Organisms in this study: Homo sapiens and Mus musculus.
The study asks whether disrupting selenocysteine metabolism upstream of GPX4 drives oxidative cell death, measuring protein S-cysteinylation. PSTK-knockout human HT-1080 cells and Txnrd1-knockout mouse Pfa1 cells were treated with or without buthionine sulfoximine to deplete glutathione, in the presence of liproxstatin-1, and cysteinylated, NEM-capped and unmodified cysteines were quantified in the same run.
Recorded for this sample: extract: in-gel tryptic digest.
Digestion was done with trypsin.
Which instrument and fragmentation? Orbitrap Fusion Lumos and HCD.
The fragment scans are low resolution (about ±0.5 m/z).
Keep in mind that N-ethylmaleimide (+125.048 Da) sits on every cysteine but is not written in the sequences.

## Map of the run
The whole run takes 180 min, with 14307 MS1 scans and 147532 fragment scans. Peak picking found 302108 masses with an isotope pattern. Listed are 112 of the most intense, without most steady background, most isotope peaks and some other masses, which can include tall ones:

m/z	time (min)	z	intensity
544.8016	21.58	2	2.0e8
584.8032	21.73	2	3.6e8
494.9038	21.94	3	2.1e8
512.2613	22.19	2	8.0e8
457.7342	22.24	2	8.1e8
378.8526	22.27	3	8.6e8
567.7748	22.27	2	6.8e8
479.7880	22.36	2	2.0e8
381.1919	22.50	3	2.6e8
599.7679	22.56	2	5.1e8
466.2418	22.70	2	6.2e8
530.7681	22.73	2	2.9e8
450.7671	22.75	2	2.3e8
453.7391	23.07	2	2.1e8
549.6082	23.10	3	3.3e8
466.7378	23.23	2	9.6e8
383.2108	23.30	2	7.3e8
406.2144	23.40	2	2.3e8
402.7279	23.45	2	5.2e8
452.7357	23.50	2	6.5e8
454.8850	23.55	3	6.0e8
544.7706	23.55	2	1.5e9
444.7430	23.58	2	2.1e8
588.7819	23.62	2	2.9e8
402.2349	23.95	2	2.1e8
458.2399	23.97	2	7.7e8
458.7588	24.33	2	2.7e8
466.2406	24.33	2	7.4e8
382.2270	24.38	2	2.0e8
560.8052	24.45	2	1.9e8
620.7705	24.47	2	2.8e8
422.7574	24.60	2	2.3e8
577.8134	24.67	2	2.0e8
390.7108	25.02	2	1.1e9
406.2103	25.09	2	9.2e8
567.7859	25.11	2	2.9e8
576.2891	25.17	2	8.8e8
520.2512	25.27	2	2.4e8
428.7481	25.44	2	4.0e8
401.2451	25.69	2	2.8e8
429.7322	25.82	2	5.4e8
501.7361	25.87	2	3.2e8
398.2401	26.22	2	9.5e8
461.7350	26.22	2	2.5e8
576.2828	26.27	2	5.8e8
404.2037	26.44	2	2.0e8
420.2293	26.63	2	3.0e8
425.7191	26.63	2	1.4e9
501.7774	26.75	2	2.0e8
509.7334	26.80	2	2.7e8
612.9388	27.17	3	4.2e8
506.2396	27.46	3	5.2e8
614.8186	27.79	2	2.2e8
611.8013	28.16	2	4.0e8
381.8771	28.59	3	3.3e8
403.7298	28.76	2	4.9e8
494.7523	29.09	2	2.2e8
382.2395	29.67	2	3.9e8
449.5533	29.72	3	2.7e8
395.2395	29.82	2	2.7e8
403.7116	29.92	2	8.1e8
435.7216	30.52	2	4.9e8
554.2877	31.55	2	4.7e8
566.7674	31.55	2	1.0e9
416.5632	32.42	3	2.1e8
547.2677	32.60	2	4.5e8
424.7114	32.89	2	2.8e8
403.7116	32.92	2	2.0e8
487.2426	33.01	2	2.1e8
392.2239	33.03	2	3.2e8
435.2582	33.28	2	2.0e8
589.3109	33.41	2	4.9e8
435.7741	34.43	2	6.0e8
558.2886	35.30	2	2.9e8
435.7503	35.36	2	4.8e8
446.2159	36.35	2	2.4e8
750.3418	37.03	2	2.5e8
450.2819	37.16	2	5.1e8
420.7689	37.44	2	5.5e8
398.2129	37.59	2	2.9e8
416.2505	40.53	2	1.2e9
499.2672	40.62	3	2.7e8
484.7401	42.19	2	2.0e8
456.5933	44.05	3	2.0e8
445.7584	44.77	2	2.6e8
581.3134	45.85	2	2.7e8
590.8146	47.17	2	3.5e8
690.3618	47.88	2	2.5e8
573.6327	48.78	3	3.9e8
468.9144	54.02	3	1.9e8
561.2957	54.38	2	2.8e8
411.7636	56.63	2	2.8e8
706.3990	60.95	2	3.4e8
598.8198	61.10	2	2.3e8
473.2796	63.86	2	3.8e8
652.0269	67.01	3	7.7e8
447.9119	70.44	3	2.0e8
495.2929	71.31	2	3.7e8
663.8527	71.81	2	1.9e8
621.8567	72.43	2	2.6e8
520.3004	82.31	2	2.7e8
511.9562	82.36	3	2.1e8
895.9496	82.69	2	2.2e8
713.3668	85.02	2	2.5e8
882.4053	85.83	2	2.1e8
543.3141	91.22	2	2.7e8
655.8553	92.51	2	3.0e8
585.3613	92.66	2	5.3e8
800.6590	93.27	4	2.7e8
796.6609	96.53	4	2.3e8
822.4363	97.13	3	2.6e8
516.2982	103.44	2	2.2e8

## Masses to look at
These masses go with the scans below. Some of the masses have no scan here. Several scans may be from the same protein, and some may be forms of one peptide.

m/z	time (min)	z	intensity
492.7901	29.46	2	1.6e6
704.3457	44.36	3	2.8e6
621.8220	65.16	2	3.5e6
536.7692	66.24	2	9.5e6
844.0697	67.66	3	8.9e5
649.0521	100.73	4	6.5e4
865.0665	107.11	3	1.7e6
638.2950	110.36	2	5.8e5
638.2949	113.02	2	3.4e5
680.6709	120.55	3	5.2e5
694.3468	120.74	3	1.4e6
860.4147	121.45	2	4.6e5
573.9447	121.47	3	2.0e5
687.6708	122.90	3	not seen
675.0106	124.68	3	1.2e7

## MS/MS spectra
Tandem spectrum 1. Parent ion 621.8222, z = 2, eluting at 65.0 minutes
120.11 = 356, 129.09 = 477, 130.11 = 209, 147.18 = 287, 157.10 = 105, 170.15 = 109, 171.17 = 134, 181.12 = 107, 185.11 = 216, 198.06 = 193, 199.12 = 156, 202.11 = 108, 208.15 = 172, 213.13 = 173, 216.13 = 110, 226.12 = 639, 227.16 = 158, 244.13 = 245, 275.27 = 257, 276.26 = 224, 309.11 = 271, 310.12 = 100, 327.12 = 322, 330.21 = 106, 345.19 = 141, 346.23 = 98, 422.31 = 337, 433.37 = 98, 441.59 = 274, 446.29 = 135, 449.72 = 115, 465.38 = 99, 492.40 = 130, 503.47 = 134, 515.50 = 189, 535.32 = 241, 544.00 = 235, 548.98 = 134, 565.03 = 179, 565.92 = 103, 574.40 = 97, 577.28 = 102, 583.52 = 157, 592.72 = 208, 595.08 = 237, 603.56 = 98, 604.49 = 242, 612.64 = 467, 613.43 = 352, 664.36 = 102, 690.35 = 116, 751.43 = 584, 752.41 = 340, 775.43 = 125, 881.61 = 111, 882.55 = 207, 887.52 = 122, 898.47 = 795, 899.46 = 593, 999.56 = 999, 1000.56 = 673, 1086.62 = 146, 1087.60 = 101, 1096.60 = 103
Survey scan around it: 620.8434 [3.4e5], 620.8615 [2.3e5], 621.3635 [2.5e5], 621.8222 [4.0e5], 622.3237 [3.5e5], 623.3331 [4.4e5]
Match: (ac)-NSTFSELFKK
Match confidence: 50%
Next best: (ac)-NSTFSEIFKK (confidence 50%)
Leucine and isoleucine cannot be told apart here.
Annotated peaks (top candidate):
120.11 = 356 = immonium F, 129.09 = 477 = a1, 130.11 = 209 = ?, 147.18 = 287 = y1, 157.10 = 105 = b1, 170.15 = 109 = ?, 171.17 = 134 = ?, 181.12 = 107 = ?, 185.11 = 216 = ?, 198.06 = 193 = ?, 199.12 = 156 = ?, 202.11 = 108 = ?, 208.15 = 172 = ?, 213.13 = 173 = ?, 216.13 = 110 = a2, 226.12 = 639 = b2-18, 227.16 = 158 = ?, 244.13 = 245 = b2, 275.27 = 257 = y2, 276.26 = 224 = ?, 309.11 = 271 = ?, 310.12 = 100 = ?, 327.12 = 322 = b3-18, 330.21 = 106 = ?, 345.19 = 141 = b3, 346.23 = 98 = ?, 422.31 = 337 = y3, 433.37 = 98 = ?, 441.59 = 274 = ?, 446.29 = 135 = ?, 449.72 = 115 = y7(2+), 465.38 = 99 = ?, 492.40 = 130 = ?, 503.47 = 134 = ?, 515.50 = 189 = ?, 535.32 = 241 = y4, 544.00 = 235 = y9(2+), 548.98 = 134 = b9(2+), 565.03 = 179 = ?, 565.92 = 103 = ?, 574.40 = 97 = ?, 577.28 = 102 = ?, 583.52 = 157 = ?, 592.72 = 208 = ?, 595.08 = 237 = ?, 603.56 = 98 = ?, 604.49 = 242 = ?, 612.64 = 467 = precursor-18(2+), 613.43 = 352 = ?, 664.36 = 102 = y5, 690.35 = 116 = b6-18, 751.43 = 584 = y6, 752.41 = 340 = y6 13C, 775.43 = 125 = ?, 881.61 = 111 = ?, 882.55 = 207 = ?, 887.52 = 122 = ?, 898.47 = 795 = y7, 899.46 = 593 = ?, 999.56 = 999 = y8, 1000.56 = 673 = y8 13C, 1086.62 = 146 = y9, 1087.60 = 101 = y9 13C, 1096.60 = 103 = b9

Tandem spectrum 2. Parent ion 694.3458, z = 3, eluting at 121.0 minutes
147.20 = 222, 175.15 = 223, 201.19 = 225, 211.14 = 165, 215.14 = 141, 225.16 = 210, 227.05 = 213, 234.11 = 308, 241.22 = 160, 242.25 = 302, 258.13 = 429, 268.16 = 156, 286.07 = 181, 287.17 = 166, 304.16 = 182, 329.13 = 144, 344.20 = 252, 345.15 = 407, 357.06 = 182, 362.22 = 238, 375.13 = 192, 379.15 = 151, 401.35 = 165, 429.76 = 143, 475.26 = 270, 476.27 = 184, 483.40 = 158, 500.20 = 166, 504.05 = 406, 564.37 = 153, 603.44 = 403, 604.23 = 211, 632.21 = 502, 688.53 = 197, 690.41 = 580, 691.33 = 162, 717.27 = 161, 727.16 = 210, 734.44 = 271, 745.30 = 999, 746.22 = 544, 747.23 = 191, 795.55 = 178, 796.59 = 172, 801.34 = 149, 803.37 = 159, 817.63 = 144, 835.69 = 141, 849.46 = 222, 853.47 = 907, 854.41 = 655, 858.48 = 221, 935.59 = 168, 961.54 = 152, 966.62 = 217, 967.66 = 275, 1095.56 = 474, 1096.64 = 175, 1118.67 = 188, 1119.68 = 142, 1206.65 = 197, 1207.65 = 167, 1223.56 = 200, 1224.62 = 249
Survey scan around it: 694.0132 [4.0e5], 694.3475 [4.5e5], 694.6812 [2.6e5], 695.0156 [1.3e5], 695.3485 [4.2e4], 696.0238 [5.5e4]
Match: (ac)-NM(ox)AEQIIQEIYSQIQSK
Match confidence: 85%
Annotated peaks:
147.20 = 222 = y1, 175.15 = 223 = ?, 201.19 = 225 = ?, 211.14 = 165 = ?, 215.14 = 141 = ?, 225.16 = 210 = ?, 227.05 = 213 = ?, 234.11 = 308 = y2, 241.22 = 160 = ?, 242.25 = 302 = ?, 258.13 = 429 = ?, 268.16 = 156 = ?, 286.07 = 181 = b2-18, 287.17 = 166 = ?, 304.16 = 182 = b2, 329.13 = 144 = ?, 344.20 = 252 = y3-18, 345.15 = 407 = y3-17, 357.06 = 182 = b3-18, 362.22 = 238 = y3, 375.13 = 192 = b3, 379.15 = 151 = ?, 401.35 = 165 = ?, 429.76 = 143 = ?, 475.26 = 270 = y4, 476.27 = 184 = ?, 483.40 = 158 = ?, 500.20 = 166 = ?, 504.05 = 406 = b4, 564.37 = 153 = ?, 603.44 = 403 = y5, 604.23 = 211 = ?, 632.21 = 502 = b5, 688.53 = 197 = precursor-18(3+), 690.41 = 580 = y6, 691.33 = 162 = y6 13C, 717.27 = 161 = ?, 727.16 = 210 = ?, 734.44 = 271 = ?, 745.30 = 999 = b6, 746.22 = 544 = b6 13C, 747.23 = 191 = ?, 795.55 = 178 = ?, 796.59 = 172 = ?, 801.34 = 149 = ?, 803.37 = 159 = ?, 817.63 = 144 = ?, 835.69 = 141 = ?, 849.46 = 222 = ?, 853.47 = 907 = y7, 854.41 = 655 = ?, 858.48 = 221 = b7, 935.59 = 168 = ?, 961.54 = 152 = ?, 966.62 = 217 = y8, 967.66 = 275 = ?, 1095.56 = 474 = y9, 1096.64 = 175 = y9 13C, 1118.67 = 188 = ?, 1119.68 = 142 = ?, 1206.65 = 197 = y10-17, 1207.65 = 167 = y10-17 13C, 1223.56 = 200 = y10, 1224.62 = 249 = ?

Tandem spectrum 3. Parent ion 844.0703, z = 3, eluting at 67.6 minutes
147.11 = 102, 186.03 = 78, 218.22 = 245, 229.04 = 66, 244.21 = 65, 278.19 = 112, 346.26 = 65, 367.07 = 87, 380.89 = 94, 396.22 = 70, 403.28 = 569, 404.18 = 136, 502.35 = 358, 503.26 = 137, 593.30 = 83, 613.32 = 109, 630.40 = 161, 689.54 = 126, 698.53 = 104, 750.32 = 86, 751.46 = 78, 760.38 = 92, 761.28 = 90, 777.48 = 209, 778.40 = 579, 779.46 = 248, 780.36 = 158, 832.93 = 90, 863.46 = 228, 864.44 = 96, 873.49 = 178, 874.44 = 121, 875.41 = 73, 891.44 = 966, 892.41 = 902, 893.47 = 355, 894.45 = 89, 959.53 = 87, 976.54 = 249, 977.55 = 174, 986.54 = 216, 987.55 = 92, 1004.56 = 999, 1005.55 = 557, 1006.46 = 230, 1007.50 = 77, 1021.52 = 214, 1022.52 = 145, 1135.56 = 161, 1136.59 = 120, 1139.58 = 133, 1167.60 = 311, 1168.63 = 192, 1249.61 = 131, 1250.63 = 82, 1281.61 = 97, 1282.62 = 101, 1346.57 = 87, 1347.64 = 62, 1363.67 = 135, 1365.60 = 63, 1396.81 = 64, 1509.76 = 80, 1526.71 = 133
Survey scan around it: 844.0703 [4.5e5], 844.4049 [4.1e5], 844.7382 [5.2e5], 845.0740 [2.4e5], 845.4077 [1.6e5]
Match: TSRPENAIIYNNNEDFQVGQAK with a sodium ion in place of a proton (+21.982 Da) (unlocalised)
Match confidence: 90%
Annotated peaks:
147.11 = 102 = y1, 186.03 = 78 = ?, 218.22 = 245 = y2, 229.04 = 66 = ?, 244.21 = 65 = ?, 278.19 = 112 = ?, 346.26 = 65 = y3, 367.07 = 87 = ?, 380.89 = 94 = ?, 396.22 = 70 = ?, 403.28 = 569 = y4, 404.18 = 136 = y4 13C, 502.35 = 358 = y5, 503.26 = 137 = y5 13C, 593.30 = 83 = b5, 613.32 = 109 = y6-17, 630.40 = 161 = y6, 689.54 = 126 = b12-18(2+), 698.53 = 104 = b12(2+), 750.32 = 86 = ?, 751.46 = 78 = ?, 760.38 = 92 = b7-18, 761.28 = 90 = ?, 777.48 = 209 = y7, 778.40 = 579 = b7, 779.46 = 248 = b7 13C, 780.36 = 158 = ?, 832.93 = 90 = ?, 863.46 = 228 = a8, 864.44 = 96 = ?, 873.49 = 178 = b8-18, 874.44 = 121 = b8-18 13C, 875.41 = 73 = ?, 891.44 = 966 = b8, 892.41 = 902 = ?, 893.47 = 355 = ?, 894.45 = 89 = ?, 959.53 = 87 = ?, 976.54 = 249 = a9, 977.55 = 174 = ?, 986.54 = 216 = b9-18, 987.55 = 92 = ?, 1004.56 = 999 = b9, 1005.55 = 557 = b9 13C, 1006.46 = 230 = ?, 1007.50 = 77 = ?, 1021.52 = 214 = y9, 1022.52 = 145 = y9 13C, 1135.56 = 161 = y10, 1136.59 = 120 = y10 13C, 1139.58 = 133 = a10, 1167.60 = 311 = b10, 1168.63 = 192 = b10 13C, 1249.61 = 131 = y11, 1250.63 = 82 = y11 13C, 1281.61 = 97 = b11, 1282.62 = 101 = ?, 1346.57 = 87 = ?, 1347.64 = 62 = ?, 1363.67 = 135 = y12, 1365.60 = 63 = ?, 1396.81 = 64 = ?, 1509.76 = 80 = b13, 1526.71 = 133 = y13

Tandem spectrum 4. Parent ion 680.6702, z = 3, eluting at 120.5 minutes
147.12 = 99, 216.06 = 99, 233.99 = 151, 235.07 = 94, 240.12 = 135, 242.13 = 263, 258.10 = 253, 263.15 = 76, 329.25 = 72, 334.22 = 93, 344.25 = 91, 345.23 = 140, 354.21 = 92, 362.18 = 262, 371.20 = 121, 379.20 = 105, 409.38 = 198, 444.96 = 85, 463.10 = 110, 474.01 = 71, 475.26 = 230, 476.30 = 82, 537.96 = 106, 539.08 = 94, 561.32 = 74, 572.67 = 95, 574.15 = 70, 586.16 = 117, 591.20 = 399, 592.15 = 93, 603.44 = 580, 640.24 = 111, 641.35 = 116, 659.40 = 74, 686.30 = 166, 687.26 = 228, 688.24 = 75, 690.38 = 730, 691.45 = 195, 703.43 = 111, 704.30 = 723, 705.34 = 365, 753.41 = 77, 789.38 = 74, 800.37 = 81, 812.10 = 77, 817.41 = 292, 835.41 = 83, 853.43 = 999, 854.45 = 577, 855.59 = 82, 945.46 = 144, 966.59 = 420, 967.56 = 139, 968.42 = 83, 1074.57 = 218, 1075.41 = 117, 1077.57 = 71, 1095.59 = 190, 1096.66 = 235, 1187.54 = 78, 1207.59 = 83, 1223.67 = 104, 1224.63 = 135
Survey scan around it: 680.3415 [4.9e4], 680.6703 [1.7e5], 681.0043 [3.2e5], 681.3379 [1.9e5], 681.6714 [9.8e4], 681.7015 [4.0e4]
Against scan 2, this peptide measures about 41.03 Da lighter. Recurring here: scan 2's y3, y4, y5, y6, y7, y8, y9 and y10. Shifted by that mass: scan 2's b2 to 263.15, b3 to 334.22, b4 to 463.10, b5 to 591.20, b6 to 704.30.
Match: N(deam)M(ox)AEQIIQEIYSQIQSK
Match confidence: 99%
Annotated peaks:
147.12 = 99 = y1, 216.06 = 99 = ?, 233.99 = 151 = ?, 235.07 = 94 = ?, 240.12 = 135 = ?, 242.13 = 263 = ?, 258.10 = 253 = ?, 263.15 = 76 = b2, 329.25 = 72 = ?, 334.22 = 93 = b3, 344.25 = 91 = ?, 345.23 = 140 = y3-17, 354.21 = 92 = ?, 362.18 = 262 = y3, 371.20 = 121 = ?, 379.20 = 105 = ?, 409.38 = 198 = b7(2+), 444.96 = 85 = ?, 463.10 = 110 = b4, 474.01 = 71 = ?, 475.26 = 230 = y4, 476.30 = 82 = y4 13C, 537.96 = 106 = b9(2+), 539.08 = 94 = ?, 561.32 = 74 = ?, 572.67 = 95 = ?, 574.15 = 70 = b5-17, 586.16 = 117 = ?, 591.20 = 399 = b5, 592.15 = 93 = b5 13C, 603.44 = 580 = y5, 640.24 = 111 = ?, 641.35 = 116 = ?, 659.40 = 74 = ?, 686.30 = 166 = b6-18, 687.26 = 228 = b6-17, 688.24 = 75 = b6-17 13C, 690.38 = 730 = y6, 691.45 = 195 = y6 13C, 703.43 = 111 = ?, 704.30 = 723 = b6, 705.34 = 365 = b6 13C, 753.41 = 77 = ?, 789.38 = 74 = ?, 800.37 = 81 = b7-17, 812.10 = 77 = ?, 817.41 = 292 = b7, 835.41 = 83 = y7-18, 853.43 = 999 = y7, 854.45 = 577 = y7 13C, 855.59 = 82 = ?, 945.46 = 144 = b8, 966.59 = 420 = y8, 967.56 = 139 = y8 13C, 968.42 = 83 = ?, 1074.57 = 218 = b9, 1075.41 = 117 = b9 13C, 1077.57 = 71 = y9-18, 1095.59 = 190 = y9, 1096.66 = 235 = ?, 1187.54 = 78 = b10, 1207.59 = 83 = ?, 1223.67 = 104 = y10, 1224.63 = 135 = ?

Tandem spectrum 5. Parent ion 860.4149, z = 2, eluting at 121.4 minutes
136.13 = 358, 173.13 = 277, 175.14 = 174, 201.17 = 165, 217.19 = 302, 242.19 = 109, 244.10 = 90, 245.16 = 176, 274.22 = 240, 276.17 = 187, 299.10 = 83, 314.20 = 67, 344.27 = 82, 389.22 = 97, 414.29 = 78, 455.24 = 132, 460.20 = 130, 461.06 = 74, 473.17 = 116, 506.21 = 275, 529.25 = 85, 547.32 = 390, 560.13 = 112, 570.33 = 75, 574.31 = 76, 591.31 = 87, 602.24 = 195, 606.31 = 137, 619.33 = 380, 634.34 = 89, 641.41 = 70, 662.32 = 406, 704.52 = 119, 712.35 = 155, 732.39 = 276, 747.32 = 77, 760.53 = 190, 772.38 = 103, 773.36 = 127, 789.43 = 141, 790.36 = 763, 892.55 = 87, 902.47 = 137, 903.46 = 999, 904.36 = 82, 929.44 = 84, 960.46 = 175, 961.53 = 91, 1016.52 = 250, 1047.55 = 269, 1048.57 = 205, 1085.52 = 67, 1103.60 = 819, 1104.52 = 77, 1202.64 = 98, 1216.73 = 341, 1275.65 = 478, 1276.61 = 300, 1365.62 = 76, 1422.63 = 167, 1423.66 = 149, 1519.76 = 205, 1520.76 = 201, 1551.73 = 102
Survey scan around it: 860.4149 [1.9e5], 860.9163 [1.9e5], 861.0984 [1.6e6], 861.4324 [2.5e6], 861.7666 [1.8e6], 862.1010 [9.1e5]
Match: TVPFCSTFAAFFTR
Match confidence: 99%
Annotated peaks:
136.13 = 358 = ?, 173.13 = 277 = a2, 175.14 = 174 = y1, 201.17 = 165 = b2, 217.19 = 302 = ?, 242.19 = 109 = ?, 244.10 = 90 = ?, 245.16 = 176 = ?, 274.22 = 240 = ?, 276.17 = 187 = y2, 299.10 = 83 = ?, 314.20 = 67 = ?, 344.27 = 82 = ?, 389.22 = 97 = ?, 414.29 = 78 = ?, 455.24 = 132 = ?, 460.20 = 130 = ?, 461.06 = 74 = ?, 473.17 = 116 = ?, 506.21 = 275 = ?, 529.25 = 85 = ?, 547.32 = 390 = ?, 560.13 = 112 = ?, 570.33 = 75 = y4, 574.31 = 76 = ?, 591.31 = 87 = ?, 602.24 = 195 = ?, 606.31 = 137 = ?, 619.33 = 380 = ?, 634.34 = 89 = ?, 641.41 = 70 = y5, 662.32 = 406 = ?, 704.52 = 119 = ?, 712.35 = 155 = y6, 732.39 = 276 = a6, 747.32 = 77 = ?, 760.53 = 190 = y12(2+) or b6, 772.38 = 103 = ?, 773.36 = 127 = ?, 789.43 = 141 = ?, 790.36 = 763 = ?, 892.55 = 87 = ?, 902.47 = 137 = ?, 903.46 = 999 = ?, 904.36 = 82 = ?, 929.44 = 84 = ?, 960.46 = 175 = y8, 961.53 = 91 = y8 13C, 1016.52 = 250 = ?, 1047.55 = 269 = y9, 1048.57 = 205 = y9 13C, 1085.52 = 67 = ?, 1103.60 = 819 = ?, 1104.52 = 77 = ?, 1202.64 = 98 = ?, 1216.73 = 341 = ?, 1275.65 = 478 = y10, 1276.61 = 300 = y10 13C, 1365.62 = 76 = ?, 1422.63 = 167 = y11, 1423.66 = 149 = y11 13C, 1519.76 = 205 = y12, 1520.76 = 201 = y12 13C, 1551.73 = 102 = ?

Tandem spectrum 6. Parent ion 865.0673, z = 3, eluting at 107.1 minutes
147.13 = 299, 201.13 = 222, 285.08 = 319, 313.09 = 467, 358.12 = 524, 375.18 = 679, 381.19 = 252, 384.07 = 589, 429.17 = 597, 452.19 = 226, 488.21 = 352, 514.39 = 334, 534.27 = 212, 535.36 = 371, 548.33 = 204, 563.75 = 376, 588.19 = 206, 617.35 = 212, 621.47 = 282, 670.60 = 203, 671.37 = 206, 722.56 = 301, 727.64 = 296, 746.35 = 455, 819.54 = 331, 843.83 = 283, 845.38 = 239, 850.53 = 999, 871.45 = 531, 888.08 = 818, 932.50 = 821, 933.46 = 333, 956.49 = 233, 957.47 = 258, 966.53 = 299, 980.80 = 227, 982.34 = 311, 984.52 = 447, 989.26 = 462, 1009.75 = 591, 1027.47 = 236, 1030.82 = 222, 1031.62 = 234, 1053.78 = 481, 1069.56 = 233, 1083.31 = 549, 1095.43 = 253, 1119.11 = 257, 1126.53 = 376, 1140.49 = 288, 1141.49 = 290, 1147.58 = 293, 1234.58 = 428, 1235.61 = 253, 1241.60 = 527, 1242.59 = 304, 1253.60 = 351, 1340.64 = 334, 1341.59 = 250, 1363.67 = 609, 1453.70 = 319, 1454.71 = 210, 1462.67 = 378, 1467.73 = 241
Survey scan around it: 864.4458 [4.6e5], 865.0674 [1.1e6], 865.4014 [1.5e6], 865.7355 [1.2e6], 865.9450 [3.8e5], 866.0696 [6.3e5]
Match: CEAFGWHAIIVDGHSVEELCK
Match confidence: 99%
Annotated peaks:
147.13 = 299 = y1, 201.13 = 222 = a1, 285.08 = 319 = ?, 313.09 = 467 = ?, 358.12 = 524 = b2, 375.18 = 679 = y2, 381.19 = 252 = ?, 384.07 = 589 = ?, 429.17 = 597 = b3, 452.19 = 226 = ?, 488.21 = 352 = y3, 514.39 = 334 = b8(2+), 534.27 = 212 = ?, 535.36 = 371 = y8(2+), 548.33 = 204 = ?, 563.75 = 376 = y9(2+), 588.19 = 206 = ?, 617.35 = 212 = y4, 621.47 = 282 = y10(2+), 670.60 = 203 = y11(2+), 671.37 = 206 = ?, 722.56 = 301 = y18(3+), 727.64 = 296 = y12(2+), 746.35 = 455 = y5, 819.54 = 331 = y14(2+), 843.83 = 283 = ?, 845.38 = 239 = y6, 850.53 = 999 = ?, 871.45 = 531 = ?, 888.08 = 818 = y15(2+), 932.50 = 821 = y7, 933.46 = 333 = y7 13C, 956.49 = 233 = b7, 957.47 = 258 = ?, 966.53 = 299 = ?, 980.80 = 227 = ?, 982.34 = 311 = ?, 984.52 = 447 = ?, 989.26 = 462 = b17(2+), 1009.75 = 591 = y17(2+), 1027.47 = 236 = b8, 1030.82 = 222 = ?, 1031.62 = 234 = ?, 1053.78 = 481 = b18(2+), 1069.56 = 233 = y8, 1083.31 = 549 = y18(2+), 1095.43 = 253 = ?, 1119.11 = 257 = ?, 1126.53 = 376 = y9, 1140.49 = 288 = b9, 1141.49 = 290 = ?, 1147.58 = 293 = ?, 1234.58 = 428 = ?, 1235.61 = 253 = ?, 1241.60 = 527 = y10, 1242.59 = 304 = y10 13C, 1253.60 = 351 = b10, 1340.64 = 334 = y11, 1341.59 = 250 = y11 13C, 1363.67 = 609 = ?, 1453.70 = 319 = y12, 1454.71 = 210 = y12 13C, 1462.67 = 378 = ?, 1467.73 = 241 = b12

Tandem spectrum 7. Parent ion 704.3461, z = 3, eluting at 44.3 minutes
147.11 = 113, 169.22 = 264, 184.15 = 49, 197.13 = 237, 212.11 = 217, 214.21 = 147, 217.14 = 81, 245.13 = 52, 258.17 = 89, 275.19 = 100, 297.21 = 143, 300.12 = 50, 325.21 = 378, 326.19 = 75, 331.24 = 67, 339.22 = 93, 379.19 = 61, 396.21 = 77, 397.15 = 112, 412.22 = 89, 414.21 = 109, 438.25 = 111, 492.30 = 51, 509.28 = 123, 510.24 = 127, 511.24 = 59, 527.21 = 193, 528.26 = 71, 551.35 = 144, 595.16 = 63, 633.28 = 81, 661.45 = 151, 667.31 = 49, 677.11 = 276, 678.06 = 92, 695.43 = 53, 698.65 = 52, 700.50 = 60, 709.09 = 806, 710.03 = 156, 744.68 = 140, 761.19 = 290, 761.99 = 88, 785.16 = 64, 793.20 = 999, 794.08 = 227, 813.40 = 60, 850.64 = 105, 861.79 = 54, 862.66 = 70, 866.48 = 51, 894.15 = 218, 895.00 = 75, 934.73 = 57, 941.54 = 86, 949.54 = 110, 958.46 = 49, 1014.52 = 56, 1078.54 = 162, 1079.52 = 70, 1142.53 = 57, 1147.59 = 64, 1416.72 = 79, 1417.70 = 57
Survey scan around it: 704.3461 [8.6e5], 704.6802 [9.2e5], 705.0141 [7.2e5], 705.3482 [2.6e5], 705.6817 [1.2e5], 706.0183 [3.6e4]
Match: (+26)-LGQSDPAPLQHQM(ox)DIYQK
Match confidence: 90%
Annotated peaks:
147.11 = 113 = y1, 169.22 = 264 = a2, 184.15 = 49 = ?, 197.13 = 237 = b2, 212.11 = 217 = ?, 214.21 = 147 = ?, 217.14 = 81 = ?, 245.13 = 52 = ?, 258.17 = 89 = y2-17, 275.19 = 100 = y2, 297.21 = 143 = a3, 300.12 = 50 = ?, 325.21 = 378 = b3, 326.19 = 75 = ?, 331.24 = 67 = ?, 339.22 = 93 = ?, 379.19 = 61 = ?, 396.21 = 77 = ?, 397.15 = 112 = ?, 412.22 = 89 = b4, 414.21 = 109 = ?, 438.25 = 111 = y3, 492.30 = 51 = ?, 509.28 = 123 = b5-18, 510.24 = 127 = b5-17, 511.24 = 59 = ?, 527.21 = 193 = b5, 528.26 = 71 = b5 13C, 551.35 = 144 = y4, 595.16 = 63 = ?, 633.28 = 81 = ?, 661.45 = 151 = ?, 667.31 = 49 = a7, 677.11 = 276 = ?, 678.06 = 92 = ?, 695.43 = 53 = b7, 698.65 = 52 = ?, 700.50 = 60 = ?, 709.09 = 806 = y11(2+), 710.03 = 156 = ?, 744.68 = 140 = y12(2+), 761.19 = 290 = ?, 761.99 = 88 = ?, 785.16 = 64 = ?, 793.20 = 999 = y13(2+), 794.08 = 227 = ?, 813.40 = 60 = y6, 850.64 = 105 = y14(2+), 861.79 = 54 = ?, 862.66 = 70 = ?, 866.48 = 51 = ?, 894.15 = 218 = y15(2+), 895.00 = 75 = ?, 934.73 = 57 = ?, 941.54 = 86 = y7, 949.54 = 110 = ?, 958.46 = 49 = ?, 1014.52 = 56 = ?, 1078.54 = 162 = y8, 1079.52 = 70 = y8 13C, 1142.53 = 57 = ?, 1147.59 = 64 = ?, 1416.72 = 79 = y11, 1417.70 = 57 = y11 13C

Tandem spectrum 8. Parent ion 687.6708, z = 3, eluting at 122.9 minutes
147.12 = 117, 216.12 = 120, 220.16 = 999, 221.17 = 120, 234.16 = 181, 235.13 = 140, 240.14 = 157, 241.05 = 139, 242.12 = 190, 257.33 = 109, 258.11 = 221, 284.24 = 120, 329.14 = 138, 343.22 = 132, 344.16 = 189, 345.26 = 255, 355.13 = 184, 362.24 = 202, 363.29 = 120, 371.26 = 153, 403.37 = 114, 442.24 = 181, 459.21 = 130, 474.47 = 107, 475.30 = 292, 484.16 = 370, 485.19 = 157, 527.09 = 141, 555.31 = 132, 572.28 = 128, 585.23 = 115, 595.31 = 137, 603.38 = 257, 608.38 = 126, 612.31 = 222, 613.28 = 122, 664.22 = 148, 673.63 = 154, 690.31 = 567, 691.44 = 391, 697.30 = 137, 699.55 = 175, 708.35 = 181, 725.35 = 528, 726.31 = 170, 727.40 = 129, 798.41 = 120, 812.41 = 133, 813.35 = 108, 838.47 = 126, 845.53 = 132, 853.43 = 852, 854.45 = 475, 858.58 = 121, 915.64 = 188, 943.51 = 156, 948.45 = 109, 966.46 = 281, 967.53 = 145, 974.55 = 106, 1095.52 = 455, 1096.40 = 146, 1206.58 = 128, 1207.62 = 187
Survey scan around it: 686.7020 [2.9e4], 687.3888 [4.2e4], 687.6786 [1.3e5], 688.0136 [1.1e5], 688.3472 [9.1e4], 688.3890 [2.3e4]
Match: no peptide assigned

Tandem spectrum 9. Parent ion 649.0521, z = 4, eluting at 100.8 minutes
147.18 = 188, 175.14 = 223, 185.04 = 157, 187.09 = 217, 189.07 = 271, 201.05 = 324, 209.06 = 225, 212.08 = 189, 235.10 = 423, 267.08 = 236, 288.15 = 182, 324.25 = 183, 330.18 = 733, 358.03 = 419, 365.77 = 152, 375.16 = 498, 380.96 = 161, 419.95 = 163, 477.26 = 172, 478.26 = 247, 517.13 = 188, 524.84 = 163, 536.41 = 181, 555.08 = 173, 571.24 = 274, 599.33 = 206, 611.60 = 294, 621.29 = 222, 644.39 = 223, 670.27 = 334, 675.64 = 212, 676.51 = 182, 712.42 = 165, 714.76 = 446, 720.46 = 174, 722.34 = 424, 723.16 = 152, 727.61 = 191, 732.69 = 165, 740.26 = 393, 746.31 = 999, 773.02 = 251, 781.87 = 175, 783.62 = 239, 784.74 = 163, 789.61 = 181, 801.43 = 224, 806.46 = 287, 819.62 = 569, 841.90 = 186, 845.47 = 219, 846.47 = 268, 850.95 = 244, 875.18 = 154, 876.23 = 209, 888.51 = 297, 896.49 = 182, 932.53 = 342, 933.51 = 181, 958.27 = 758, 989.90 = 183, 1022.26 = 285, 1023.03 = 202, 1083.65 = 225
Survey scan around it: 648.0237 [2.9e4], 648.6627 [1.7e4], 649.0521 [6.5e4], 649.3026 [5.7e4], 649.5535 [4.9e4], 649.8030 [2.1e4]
The same neutral mass as scan 6, in a different charge state, but 6 min earlier. Recurring here: that scan's y2, y5, y6, y7, y10(2+), y12(2+), y14(2+) and y18(3+).
Match: CEAFGWHAIIVDGHSVEELCK
Match confidence: 99%
Annotated peaks:
147.18 = 188 = y1, 175.14 = 223 = ?, 185.04 = 157 = ?, 187.09 = 217 = ?, 189.07 = 271 = ?, 201.05 = 324 = a1, 209.06 = 225 = ?, 212.08 = 189 = ?, 235.10 = 423 = ?, 267.08 = 236 = ?, 288.15 = 182 = ?, 324.25 = 183 = ?, 330.18 = 733 = a2, 358.03 = 419 = b2, 365.77 = 152 = ?, 375.16 = 498 = y2, 380.96 = 161 = ?, 419.95 = 163 = ?, 477.26 = 172 = ?, 478.26 = 247 = ?, 517.13 = 188 = ?, 524.84 = 163 = ?, 536.41 = 181 = ?, 555.08 = 173 = ?, 571.24 = 274 = ?, 599.33 = 206 = y4-18, 611.60 = 294 = ?, 621.29 = 222 = y10(2+), 644.39 = 223 = ?, 670.27 = 334 = ?, 675.64 = 212 = ?, 676.51 = 182 = ?, 712.42 = 165 = ?, 714.76 = 446 = ?, 720.46 = 174 = ?, 722.34 = 424 = y18(3+), 723.16 = 152 = ?, 727.61 = 191 = y12(2+), 732.69 = 165 = ?, 740.26 = 393 = ?, 746.31 = 999 = y5, 773.02 = 251 = ?, 781.87 = 175 = ?, 783.62 = 239 = ?, 784.74 = 163 = ?, 789.61 = 181 = ?, 801.43 = 224 = ?, 806.46 = 287 = ?, 819.62 = 569 = y14(2+), 841.90 = 186 = ?, 845.47 = 219 = y6, 846.47 = 268 = ?, 850.95 = 244 = ?, 875.18 = 154 = b15(2+), 876.23 = 209 = ?, 888.51 = 297 = ?, 896.49 = 182 = ?, 932.53 = 342 = y7, 933.51 = 181 = y7 13C, 958.27 = 758 = ?, 989.90 = 183 = ?, 1022.26 = 285 = ?, 1023.03 = 202 = ?, 1083.65 = 225 = ?

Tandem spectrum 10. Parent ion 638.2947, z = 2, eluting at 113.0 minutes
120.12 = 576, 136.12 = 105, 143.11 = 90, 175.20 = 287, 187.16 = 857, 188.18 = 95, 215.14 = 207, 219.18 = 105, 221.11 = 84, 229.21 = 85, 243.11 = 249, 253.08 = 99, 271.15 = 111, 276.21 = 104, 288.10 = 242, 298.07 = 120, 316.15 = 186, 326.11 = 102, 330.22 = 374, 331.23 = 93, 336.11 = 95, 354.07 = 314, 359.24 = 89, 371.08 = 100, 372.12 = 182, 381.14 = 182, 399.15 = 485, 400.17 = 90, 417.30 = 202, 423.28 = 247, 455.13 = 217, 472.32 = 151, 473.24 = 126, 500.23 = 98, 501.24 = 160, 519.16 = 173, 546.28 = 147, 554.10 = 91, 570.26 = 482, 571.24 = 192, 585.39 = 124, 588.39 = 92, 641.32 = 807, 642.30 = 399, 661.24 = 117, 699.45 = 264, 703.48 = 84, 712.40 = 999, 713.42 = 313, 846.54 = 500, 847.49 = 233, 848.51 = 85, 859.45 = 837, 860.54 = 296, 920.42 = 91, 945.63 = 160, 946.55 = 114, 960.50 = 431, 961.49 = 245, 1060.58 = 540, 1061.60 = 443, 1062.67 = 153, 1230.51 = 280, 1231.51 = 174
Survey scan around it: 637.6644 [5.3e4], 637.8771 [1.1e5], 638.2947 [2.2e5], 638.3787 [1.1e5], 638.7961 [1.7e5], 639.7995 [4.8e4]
Against scan 5, this peptide measures about 444.24 Da lighter. Recurring here: that scan's y1, y2, y4, y5, y6 and y8.
Match: CSTFAAFFTR
Match confidence: 99%
Annotated peaks:
120.12 = 576 = immonium F, 136.12 = 105 = ?, 143.11 = 90 = ?, 175.20 = 287 = y1, 187.16 = 857 = ?, 188.18 = 95 = ?, 215.14 = 207 = ?, 219.18 = 105 = ?, 221.11 = 84 = ?, 229.21 = 85 = ?, 243.11 = 249 = ?, 253.08 = 99 = ?, 271.15 = 111 = ?, 276.21 = 104 = y2, 288.10 = 242 = a2, 298.07 = 120 = b2-18, 316.15 = 186 = b2, 326.11 = 102 = ?, 330.22 = 374 = ?, 331.23 = 93 = ?, 336.11 = 95 = ?, 354.07 = 314 = ?, 359.24 = 89 = ?, 371.08 = 100 = ?, 372.12 = 182 = ?, 381.14 = 182 = ?, 399.15 = 485 = b3-18, 400.17 = 90 = b3-18 13C, 417.30 = 202 = ?, 423.28 = 247 = y3, 455.13 = 217 = ?, 472.32 = 151 = ?, 473.24 = 126 = ?, 500.23 = 98 = ?, 501.24 = 160 = ?, 519.16 = 173 = ?, 546.28 = 147 = b4-18, 554.10 = 91 = ?, 570.26 = 482 = y4, 571.24 = 192 = y4 13C, 585.39 = 124 = ?, 588.39 = 92 = ?, 641.32 = 807 = y5, 642.30 = 399 = y5 13C, 661.24 = 117 = ?, 699.45 = 264 = ?, 703.48 = 84 = ?, 712.40 = 999 = y6, 713.42 = 313 = y6 13C, 846.54 = 500 = ?, 847.49 = 233 = ?, 848.51 = 85 = ?, 859.45 = 837 = y7, 860.54 = 296 = y7 13C, 920.42 = 91 = ?, 945.63 = 160 = ?, 946.55 = 114 = ?, 960.50 = 431 = y8, 961.49 = 245 = y8 13C, 1060.58 = 540 = ?, 1061.60 = 443 = ?, 1062.67 = 153 = ?, 1230.51 = 280 = ?, 1231.51 = 174 = ?

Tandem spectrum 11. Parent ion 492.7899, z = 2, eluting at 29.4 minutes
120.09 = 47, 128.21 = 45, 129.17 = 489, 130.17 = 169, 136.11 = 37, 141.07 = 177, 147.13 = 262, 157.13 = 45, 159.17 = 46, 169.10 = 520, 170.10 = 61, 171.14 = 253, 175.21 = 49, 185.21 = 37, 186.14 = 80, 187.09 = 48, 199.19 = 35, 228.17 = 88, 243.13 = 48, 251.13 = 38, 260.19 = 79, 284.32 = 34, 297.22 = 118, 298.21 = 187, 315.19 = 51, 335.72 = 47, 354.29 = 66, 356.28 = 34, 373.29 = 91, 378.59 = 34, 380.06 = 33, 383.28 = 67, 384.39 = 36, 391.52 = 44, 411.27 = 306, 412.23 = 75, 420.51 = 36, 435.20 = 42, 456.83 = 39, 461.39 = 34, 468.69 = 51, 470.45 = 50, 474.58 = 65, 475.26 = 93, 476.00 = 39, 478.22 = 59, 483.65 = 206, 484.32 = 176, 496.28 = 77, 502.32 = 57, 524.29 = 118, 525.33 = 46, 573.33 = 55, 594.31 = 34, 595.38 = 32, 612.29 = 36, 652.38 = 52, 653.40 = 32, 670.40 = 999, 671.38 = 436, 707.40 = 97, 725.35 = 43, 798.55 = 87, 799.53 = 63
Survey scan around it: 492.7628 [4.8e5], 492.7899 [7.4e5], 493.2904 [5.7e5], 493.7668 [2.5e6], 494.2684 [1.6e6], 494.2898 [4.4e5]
Match: (ac)-SGKPAELLK
Match confidence: 90%
Annotated peaks:
120.09 = 47 = ?, 128.21 = 45 = ?, 129.17 = 489 = y1-18, 130.17 = 169 = ?, 136.11 = 37 = ?, 141.07 = 177 = ?, 147.13 = 262 = y1, 157.13 = 45 = ?, 159.17 = 46 = a2, 169.10 = 520 = b2-18, 170.10 = 61 = ?, 171.14 = 253 = ?, 175.21 = 49 = ?, 185.21 = 37 = ?, 186.14 = 80 = ?, 187.09 = 48 = b2, 199.19 = 35 = ?, 228.17 = 88 = ?, 243.13 = 48 = ?, 251.13 = 38 = ?, 260.19 = 79 = y2, 284.32 = 34 = ?, 297.22 = 118 = b3-18, 298.21 = 187 = b3-17, 315.19 = 51 = b3, 335.72 = 47 = ?, 354.29 = 66 = ?, 356.28 = 34 = y3-17, 373.29 = 91 = y3, 378.59 = 34 = ?, 380.06 = 33 = ?, 383.28 = 67 = ?, 384.39 = 36 = ?, 391.52 = 44 = ?, 411.27 = 306 = ?, 412.23 = 75 = b4, 420.51 = 36 = ?, 435.20 = 42 = ?, 456.83 = 39 = ?, 461.39 = 34 = ?, 468.69 = 51 = ?, 470.45 = 50 = ?, 474.58 = 65 = ?, 475.26 = 93 = ?, 476.00 = 39 = ?, 478.22 = 59 = ?, 483.65 = 206 = precursor-18(2+), 484.32 = 176 = ?, 496.28 = 77 = ?, 502.32 = 57 = y4, 524.29 = 118 = ?, 525.33 = 46 = ?, 573.33 = 55 = y5, 594.31 = 34 = b6-18, 595.38 = 32 = ?, 612.29 = 36 = b6, 652.38 = 52 = y6-18, 653.40 = 32 = ?, 670.40 = 999 = y6, 671.38 = 436 = y6 13C, 707.40 = 97 = b7-18, 725.35 = 43 = b7, 798.55 = 87 = y7, 799.53 = 63 = ?

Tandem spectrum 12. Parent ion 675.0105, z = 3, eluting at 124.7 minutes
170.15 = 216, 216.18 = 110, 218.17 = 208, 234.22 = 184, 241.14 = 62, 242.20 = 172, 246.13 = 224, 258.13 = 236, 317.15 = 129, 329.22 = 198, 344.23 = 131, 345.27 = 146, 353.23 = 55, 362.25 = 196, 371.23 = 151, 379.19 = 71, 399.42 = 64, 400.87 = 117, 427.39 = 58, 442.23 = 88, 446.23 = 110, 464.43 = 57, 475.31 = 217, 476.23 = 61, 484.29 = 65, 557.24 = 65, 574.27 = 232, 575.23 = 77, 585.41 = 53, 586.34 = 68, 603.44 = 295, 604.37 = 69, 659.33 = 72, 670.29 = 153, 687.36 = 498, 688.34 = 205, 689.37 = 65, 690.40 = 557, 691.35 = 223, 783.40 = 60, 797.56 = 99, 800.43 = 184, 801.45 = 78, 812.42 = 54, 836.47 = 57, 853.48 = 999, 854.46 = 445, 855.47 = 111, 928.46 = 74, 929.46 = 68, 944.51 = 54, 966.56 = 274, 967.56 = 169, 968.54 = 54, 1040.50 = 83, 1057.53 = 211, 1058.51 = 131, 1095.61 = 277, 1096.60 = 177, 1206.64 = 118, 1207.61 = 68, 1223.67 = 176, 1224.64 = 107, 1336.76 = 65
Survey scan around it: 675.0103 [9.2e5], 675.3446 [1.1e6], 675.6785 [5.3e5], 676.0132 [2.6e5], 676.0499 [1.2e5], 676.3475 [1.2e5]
Relative to scan 4, this peptide measures about 16.98 Da lighter. Recurring here: that scan's y3, y4, y5, y6, y7, y8, y9 and y10. Shifted by that mass: scan 4's b2 to 246.13, b3 to 317.15, b4 to 446.23, b5 to 574.27, b6 to 687.36.
Match: NMAEQIIQEIYSQIQSK
Match confidence: 99%
Annotated peaks:
170.15 = 216 = ?, 216.18 = 110 = y2-18, 218.17 = 208 = a2, 234.22 = 184 = y2, 241.14 = 62 = ?, 242.20 = 172 = ?, 246.13 = 224 = b2, 258.13 = 236 = ?, 317.15 = 129 = b3, 329.22 = 198 = ?, 344.23 = 131 = y3-18 or b6(2+), 345.27 = 146 = ?, 353.23 = 55 = ?, 362.25 = 196 = y3, 371.23 = 151 = ?, 379.19 = 71 = ?, 399.42 = 64 = ?, 400.87 = 117 = b7(2+), 427.39 = 58 = y7(2+), 442.23 = 88 = ?, 446.23 = 110 = b4, 464.43 = 57 = ?, 475.31 = 217 = y4, 476.23 = 61 = y4 13C, 484.29 = 65 = ?, 557.24 = 65 = b5-17, 574.27 = 232 = b5, 575.23 = 77 = b5 13C, 585.41 = 53 = y5-18, 586.34 = 68 = ?, 603.44 = 295 = y5, 604.37 = 69 = y5 13C, 659.33 = 72 = a6, 670.29 = 153 = b6-17, 687.36 = 498 = b6, 688.34 = 205 = b6 13C, 689.37 = 65 = ?, 690.40 = 557 = y6, 691.35 = 223 = y6 13C, 783.40 = 60 = b7-17, 797.56 = 99 = ?, 800.43 = 184 = b7, 801.45 = 78 = b7 13C, 812.42 = 54 = ?, 836.47 = 57 = y7-17, 853.48 = 999 = y7, 854.46 = 445 = y7 13C, 855.47 = 111 = ?, 928.46 = 74 = b8, 929.46 = 68 = ?, 944.51 = 54 = ?, 966.56 = 274 = y8, 967.56 = 169 = y8 13C, 968.54 = 54 = ?, 1040.50 = 83 = b9-17, 1057.53 = 211 = b9, 1058.51 = 131 = b9 13C, 1095.61 = 277 = y9, 1096.60 = 177 = y9 13C, 1206.64 = 118 = y10-17, 1207.61 = 68 = y10-17 13C, 1223.67 = 176 = y10, 1224.64 = 107 = y10 13C, 1336.76 = 65 = y11

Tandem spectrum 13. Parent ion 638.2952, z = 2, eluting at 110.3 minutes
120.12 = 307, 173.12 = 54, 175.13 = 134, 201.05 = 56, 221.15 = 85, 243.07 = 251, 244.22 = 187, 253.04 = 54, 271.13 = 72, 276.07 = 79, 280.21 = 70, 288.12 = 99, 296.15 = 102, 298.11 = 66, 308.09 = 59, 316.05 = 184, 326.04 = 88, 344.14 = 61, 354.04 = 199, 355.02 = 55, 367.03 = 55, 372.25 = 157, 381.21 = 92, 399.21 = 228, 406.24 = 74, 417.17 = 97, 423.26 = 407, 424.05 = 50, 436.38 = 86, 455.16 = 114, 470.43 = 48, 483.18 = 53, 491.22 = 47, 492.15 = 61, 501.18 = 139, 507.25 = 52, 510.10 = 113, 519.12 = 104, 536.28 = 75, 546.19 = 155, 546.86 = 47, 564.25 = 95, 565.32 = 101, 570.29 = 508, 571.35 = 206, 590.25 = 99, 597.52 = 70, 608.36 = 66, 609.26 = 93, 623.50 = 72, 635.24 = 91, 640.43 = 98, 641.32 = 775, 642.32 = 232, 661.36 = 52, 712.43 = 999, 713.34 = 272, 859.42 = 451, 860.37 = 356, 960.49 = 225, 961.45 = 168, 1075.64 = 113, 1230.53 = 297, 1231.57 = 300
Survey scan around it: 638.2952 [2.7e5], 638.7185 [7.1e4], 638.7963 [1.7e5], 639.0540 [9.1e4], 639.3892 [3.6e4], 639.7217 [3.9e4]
Same precursor as scan 10, but 3 min earlier. Recurring here: scan 10's y1, y2, y3, y4, y5, y6, y7 and y8.
Match: CSTFAAFFTR
Match confidence: 99%
Annotated peaks:
120.12 = 307 = immonium F, 173.12 = 54 = ?, 175.13 = 134 = y1, 201.05 = 56 = a1, 221.15 = 85 = ?, 243.07 = 251 = ?, 244.22 = 187 = ?, 253.04 = 54 = ?, 271.13 = 72 = ?, 276.07 = 79 = y2, 280.21 = 70 = ?, 288.12 = 99 = a2, 296.15 = 102 = ?, 298.11 = 66 = b2-18, 308.09 = 59 = ?, 316.05 = 184 = b2, 326.04 = 88 = ?, 344.14 = 61 = ?, 354.04 = 199 = ?, 355.02 = 55 = ?, 367.03 = 55 = ?, 372.25 = 157 = ?, 381.21 = 92 = ?, 399.21 = 228 = b3-18, 406.24 = 74 = y3-17, 417.17 = 97 = b3, 423.26 = 407 = y3, 424.05 = 50 = ?, 436.38 = 86 = ?, 455.16 = 114 = ?, 470.43 = 48 = ?, 483.18 = 53 = ?, 491.22 = 47 = ?, 492.15 = 61 = ?, 501.18 = 139 = ?, 507.25 = 52 = ?, 510.10 = 113 = ?, 519.12 = 104 = ?, 536.28 = 75 = a4, 546.19 = 155 = b4-18, 546.86 = 47 = ?, 564.25 = 95 = b4, 565.32 = 101 = ?, 570.29 = 508 = y4, 571.35 = 206 = y4 13C, 590.25 = 99 = ?, 597.52 = 70 = ?, 608.36 = 66 = ?, 609.26 = 93 = ?, 623.50 = 72 = ?, 635.24 = 91 = b5, 640.43 = 98 = ?, 641.32 = 775 = y5, 642.32 = 232 = y5 13C, 661.36 = 52 = ?, 712.43 = 999 = y6, 713.34 = 272 = y6 13C, 859.42 = 451 = y7, 860.37 = 356 = ?, 960.49 = 225 = y8, 961.45 = 168 = y8 13C, 1075.64 = 113 = ?, 1230.53 = 297 = ?, 1231.57 = 300 = ?

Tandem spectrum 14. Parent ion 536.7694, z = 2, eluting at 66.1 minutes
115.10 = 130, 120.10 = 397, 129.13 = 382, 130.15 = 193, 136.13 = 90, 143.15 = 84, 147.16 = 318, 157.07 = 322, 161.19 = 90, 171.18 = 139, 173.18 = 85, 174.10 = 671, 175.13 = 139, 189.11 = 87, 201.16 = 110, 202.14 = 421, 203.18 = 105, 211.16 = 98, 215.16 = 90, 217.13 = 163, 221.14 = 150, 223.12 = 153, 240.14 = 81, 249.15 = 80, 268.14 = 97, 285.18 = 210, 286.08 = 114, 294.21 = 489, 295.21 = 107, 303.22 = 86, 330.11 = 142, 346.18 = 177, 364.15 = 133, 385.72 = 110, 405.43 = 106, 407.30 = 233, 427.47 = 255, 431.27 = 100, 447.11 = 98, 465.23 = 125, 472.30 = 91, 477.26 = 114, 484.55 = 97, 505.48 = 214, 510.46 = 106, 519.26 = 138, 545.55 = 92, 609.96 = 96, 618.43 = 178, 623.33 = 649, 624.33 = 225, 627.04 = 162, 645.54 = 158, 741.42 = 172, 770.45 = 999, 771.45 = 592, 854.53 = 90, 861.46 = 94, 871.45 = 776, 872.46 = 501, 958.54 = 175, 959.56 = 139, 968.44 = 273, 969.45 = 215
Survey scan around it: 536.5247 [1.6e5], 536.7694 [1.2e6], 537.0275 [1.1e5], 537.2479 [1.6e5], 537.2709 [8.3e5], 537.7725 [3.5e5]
Match: NSTFSELFK
Match confidence: 50%
Next best: NSTFSEIFK (confidence 50%)
Leucine and isoleucine cannot be told apart here.
Annotated peaks (top candidate):
115.10 = 130 = ?, 120.10 = 397 = immonium F, 129.13 = 382 = y1-18, 130.15 = 193 = ?, 136.13 = 90 = ?, 143.15 = 84 = ?, 147.16 = 318 = y1, 157.07 = 322 = ?, 161.19 = 90 = ?, 171.18 = 139 = ?, 173.18 = 85 = ?, 174.10 = 671 = a2, 175.13 = 139 = ?, 189.11 = 87 = ?, 201.16 = 110 = ?, 202.14 = 421 = b2, 203.18 = 105 = ?, 211.16 = 98 = ?, 215.16 = 90 = ?, 217.13 = 163 = ?, 221.14 = 150 = ?, 223.12 = 153 = ?, 240.14 = 81 = ?, 249.15 = 80 = ?, 268.14 = 97 = ?, 285.18 = 210 = b3-18, 286.08 = 114 = ?, 294.21 = 489 = y2, 295.21 = 107 = ?, 303.22 = 86 = b3, 330.11 = 142 = ?, 346.18 = 177 = ?, 364.15 = 133 = ?, 385.72 = 110 = y6(2+), 405.43 = 106 = ?, 407.30 = 233 = y3, 427.47 = 255 = ?, 431.27 = 100 = ?, 447.11 = 98 = ?, 465.23 = 125 = ?, 472.30 = 91 = ?, 477.26 = 114 = ?, 484.55 = 97 = ?, 505.48 = 214 = ?, 510.46 = 106 = ?, 519.26 = 138 = b5-18, 545.55 = 92 = ?, 609.96 = 96 = ?, 618.43 = 178 = ?, 623.33 = 649 = y5, 624.33 = 225 = y5 13C, 627.04 = 162 = ?, 645.54 = 158 = ?, 741.42 = 172 = ?, 770.45 = 999 = y6, 771.45 = 592 = y6 13C, 854.53 = 90 = ?, 861.46 = 94 = ?, 871.45 = 776 = y7, 872.46 = 501 = y7 13C, 958.54 = 175 = y8, 959.56 = 139 = ?, 968.44 = 273 = ?, 969.45 = 215 = ?

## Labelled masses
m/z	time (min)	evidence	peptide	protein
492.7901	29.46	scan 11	(ac)-SGKPAELLK	TKT
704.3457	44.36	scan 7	(+26)-LGQSDPAPLQHQM(ox)DIYQK	TKT
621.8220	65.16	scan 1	(ac)-NSTFSELFKK (I or L uncertain)	TKT
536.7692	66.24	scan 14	NSTFSELFK (I or L uncertain)	TKT
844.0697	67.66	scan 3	TSRPENAIIYNNNEDFQVGQAK with a sodium ion in place of a proton (+21.982 Da); the site is not settled	TKT
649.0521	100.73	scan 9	CEAFGWHAIIVDGHSVEELCK	TKT
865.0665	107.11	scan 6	CEAFGWHAIIVDGHSVEELCK	TKT
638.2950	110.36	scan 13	CSTFAAFFTR	TKT
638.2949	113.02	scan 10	CSTFAAFFTR	TKT
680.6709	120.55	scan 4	N(deam)M(ox)AEQIIQEIYSQIQSK	TKT
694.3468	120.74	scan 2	(ac)-NM(ox)AEQIIQEIYSQIQSK	TKT
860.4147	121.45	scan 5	TVPFCSTFAAFFTR	TKT
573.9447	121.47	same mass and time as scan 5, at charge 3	TVPFCSTFAAFFTR	TKT
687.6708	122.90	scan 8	unlabelled	-
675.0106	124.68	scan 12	NMAEQIIQEIYSQIQSK	TKT

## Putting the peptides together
- Scans 1, 2, 3, 4, 5, 6, 7, 9, 10, 11, 12, 13 and 14: 9 peptides of Transketolase (TKT, P29401, Homo sapiens). These scans cover residues 187-204, 206-226, 265-281, 344-353, 382-395, 472-493 and 595-603 of its 623 residues.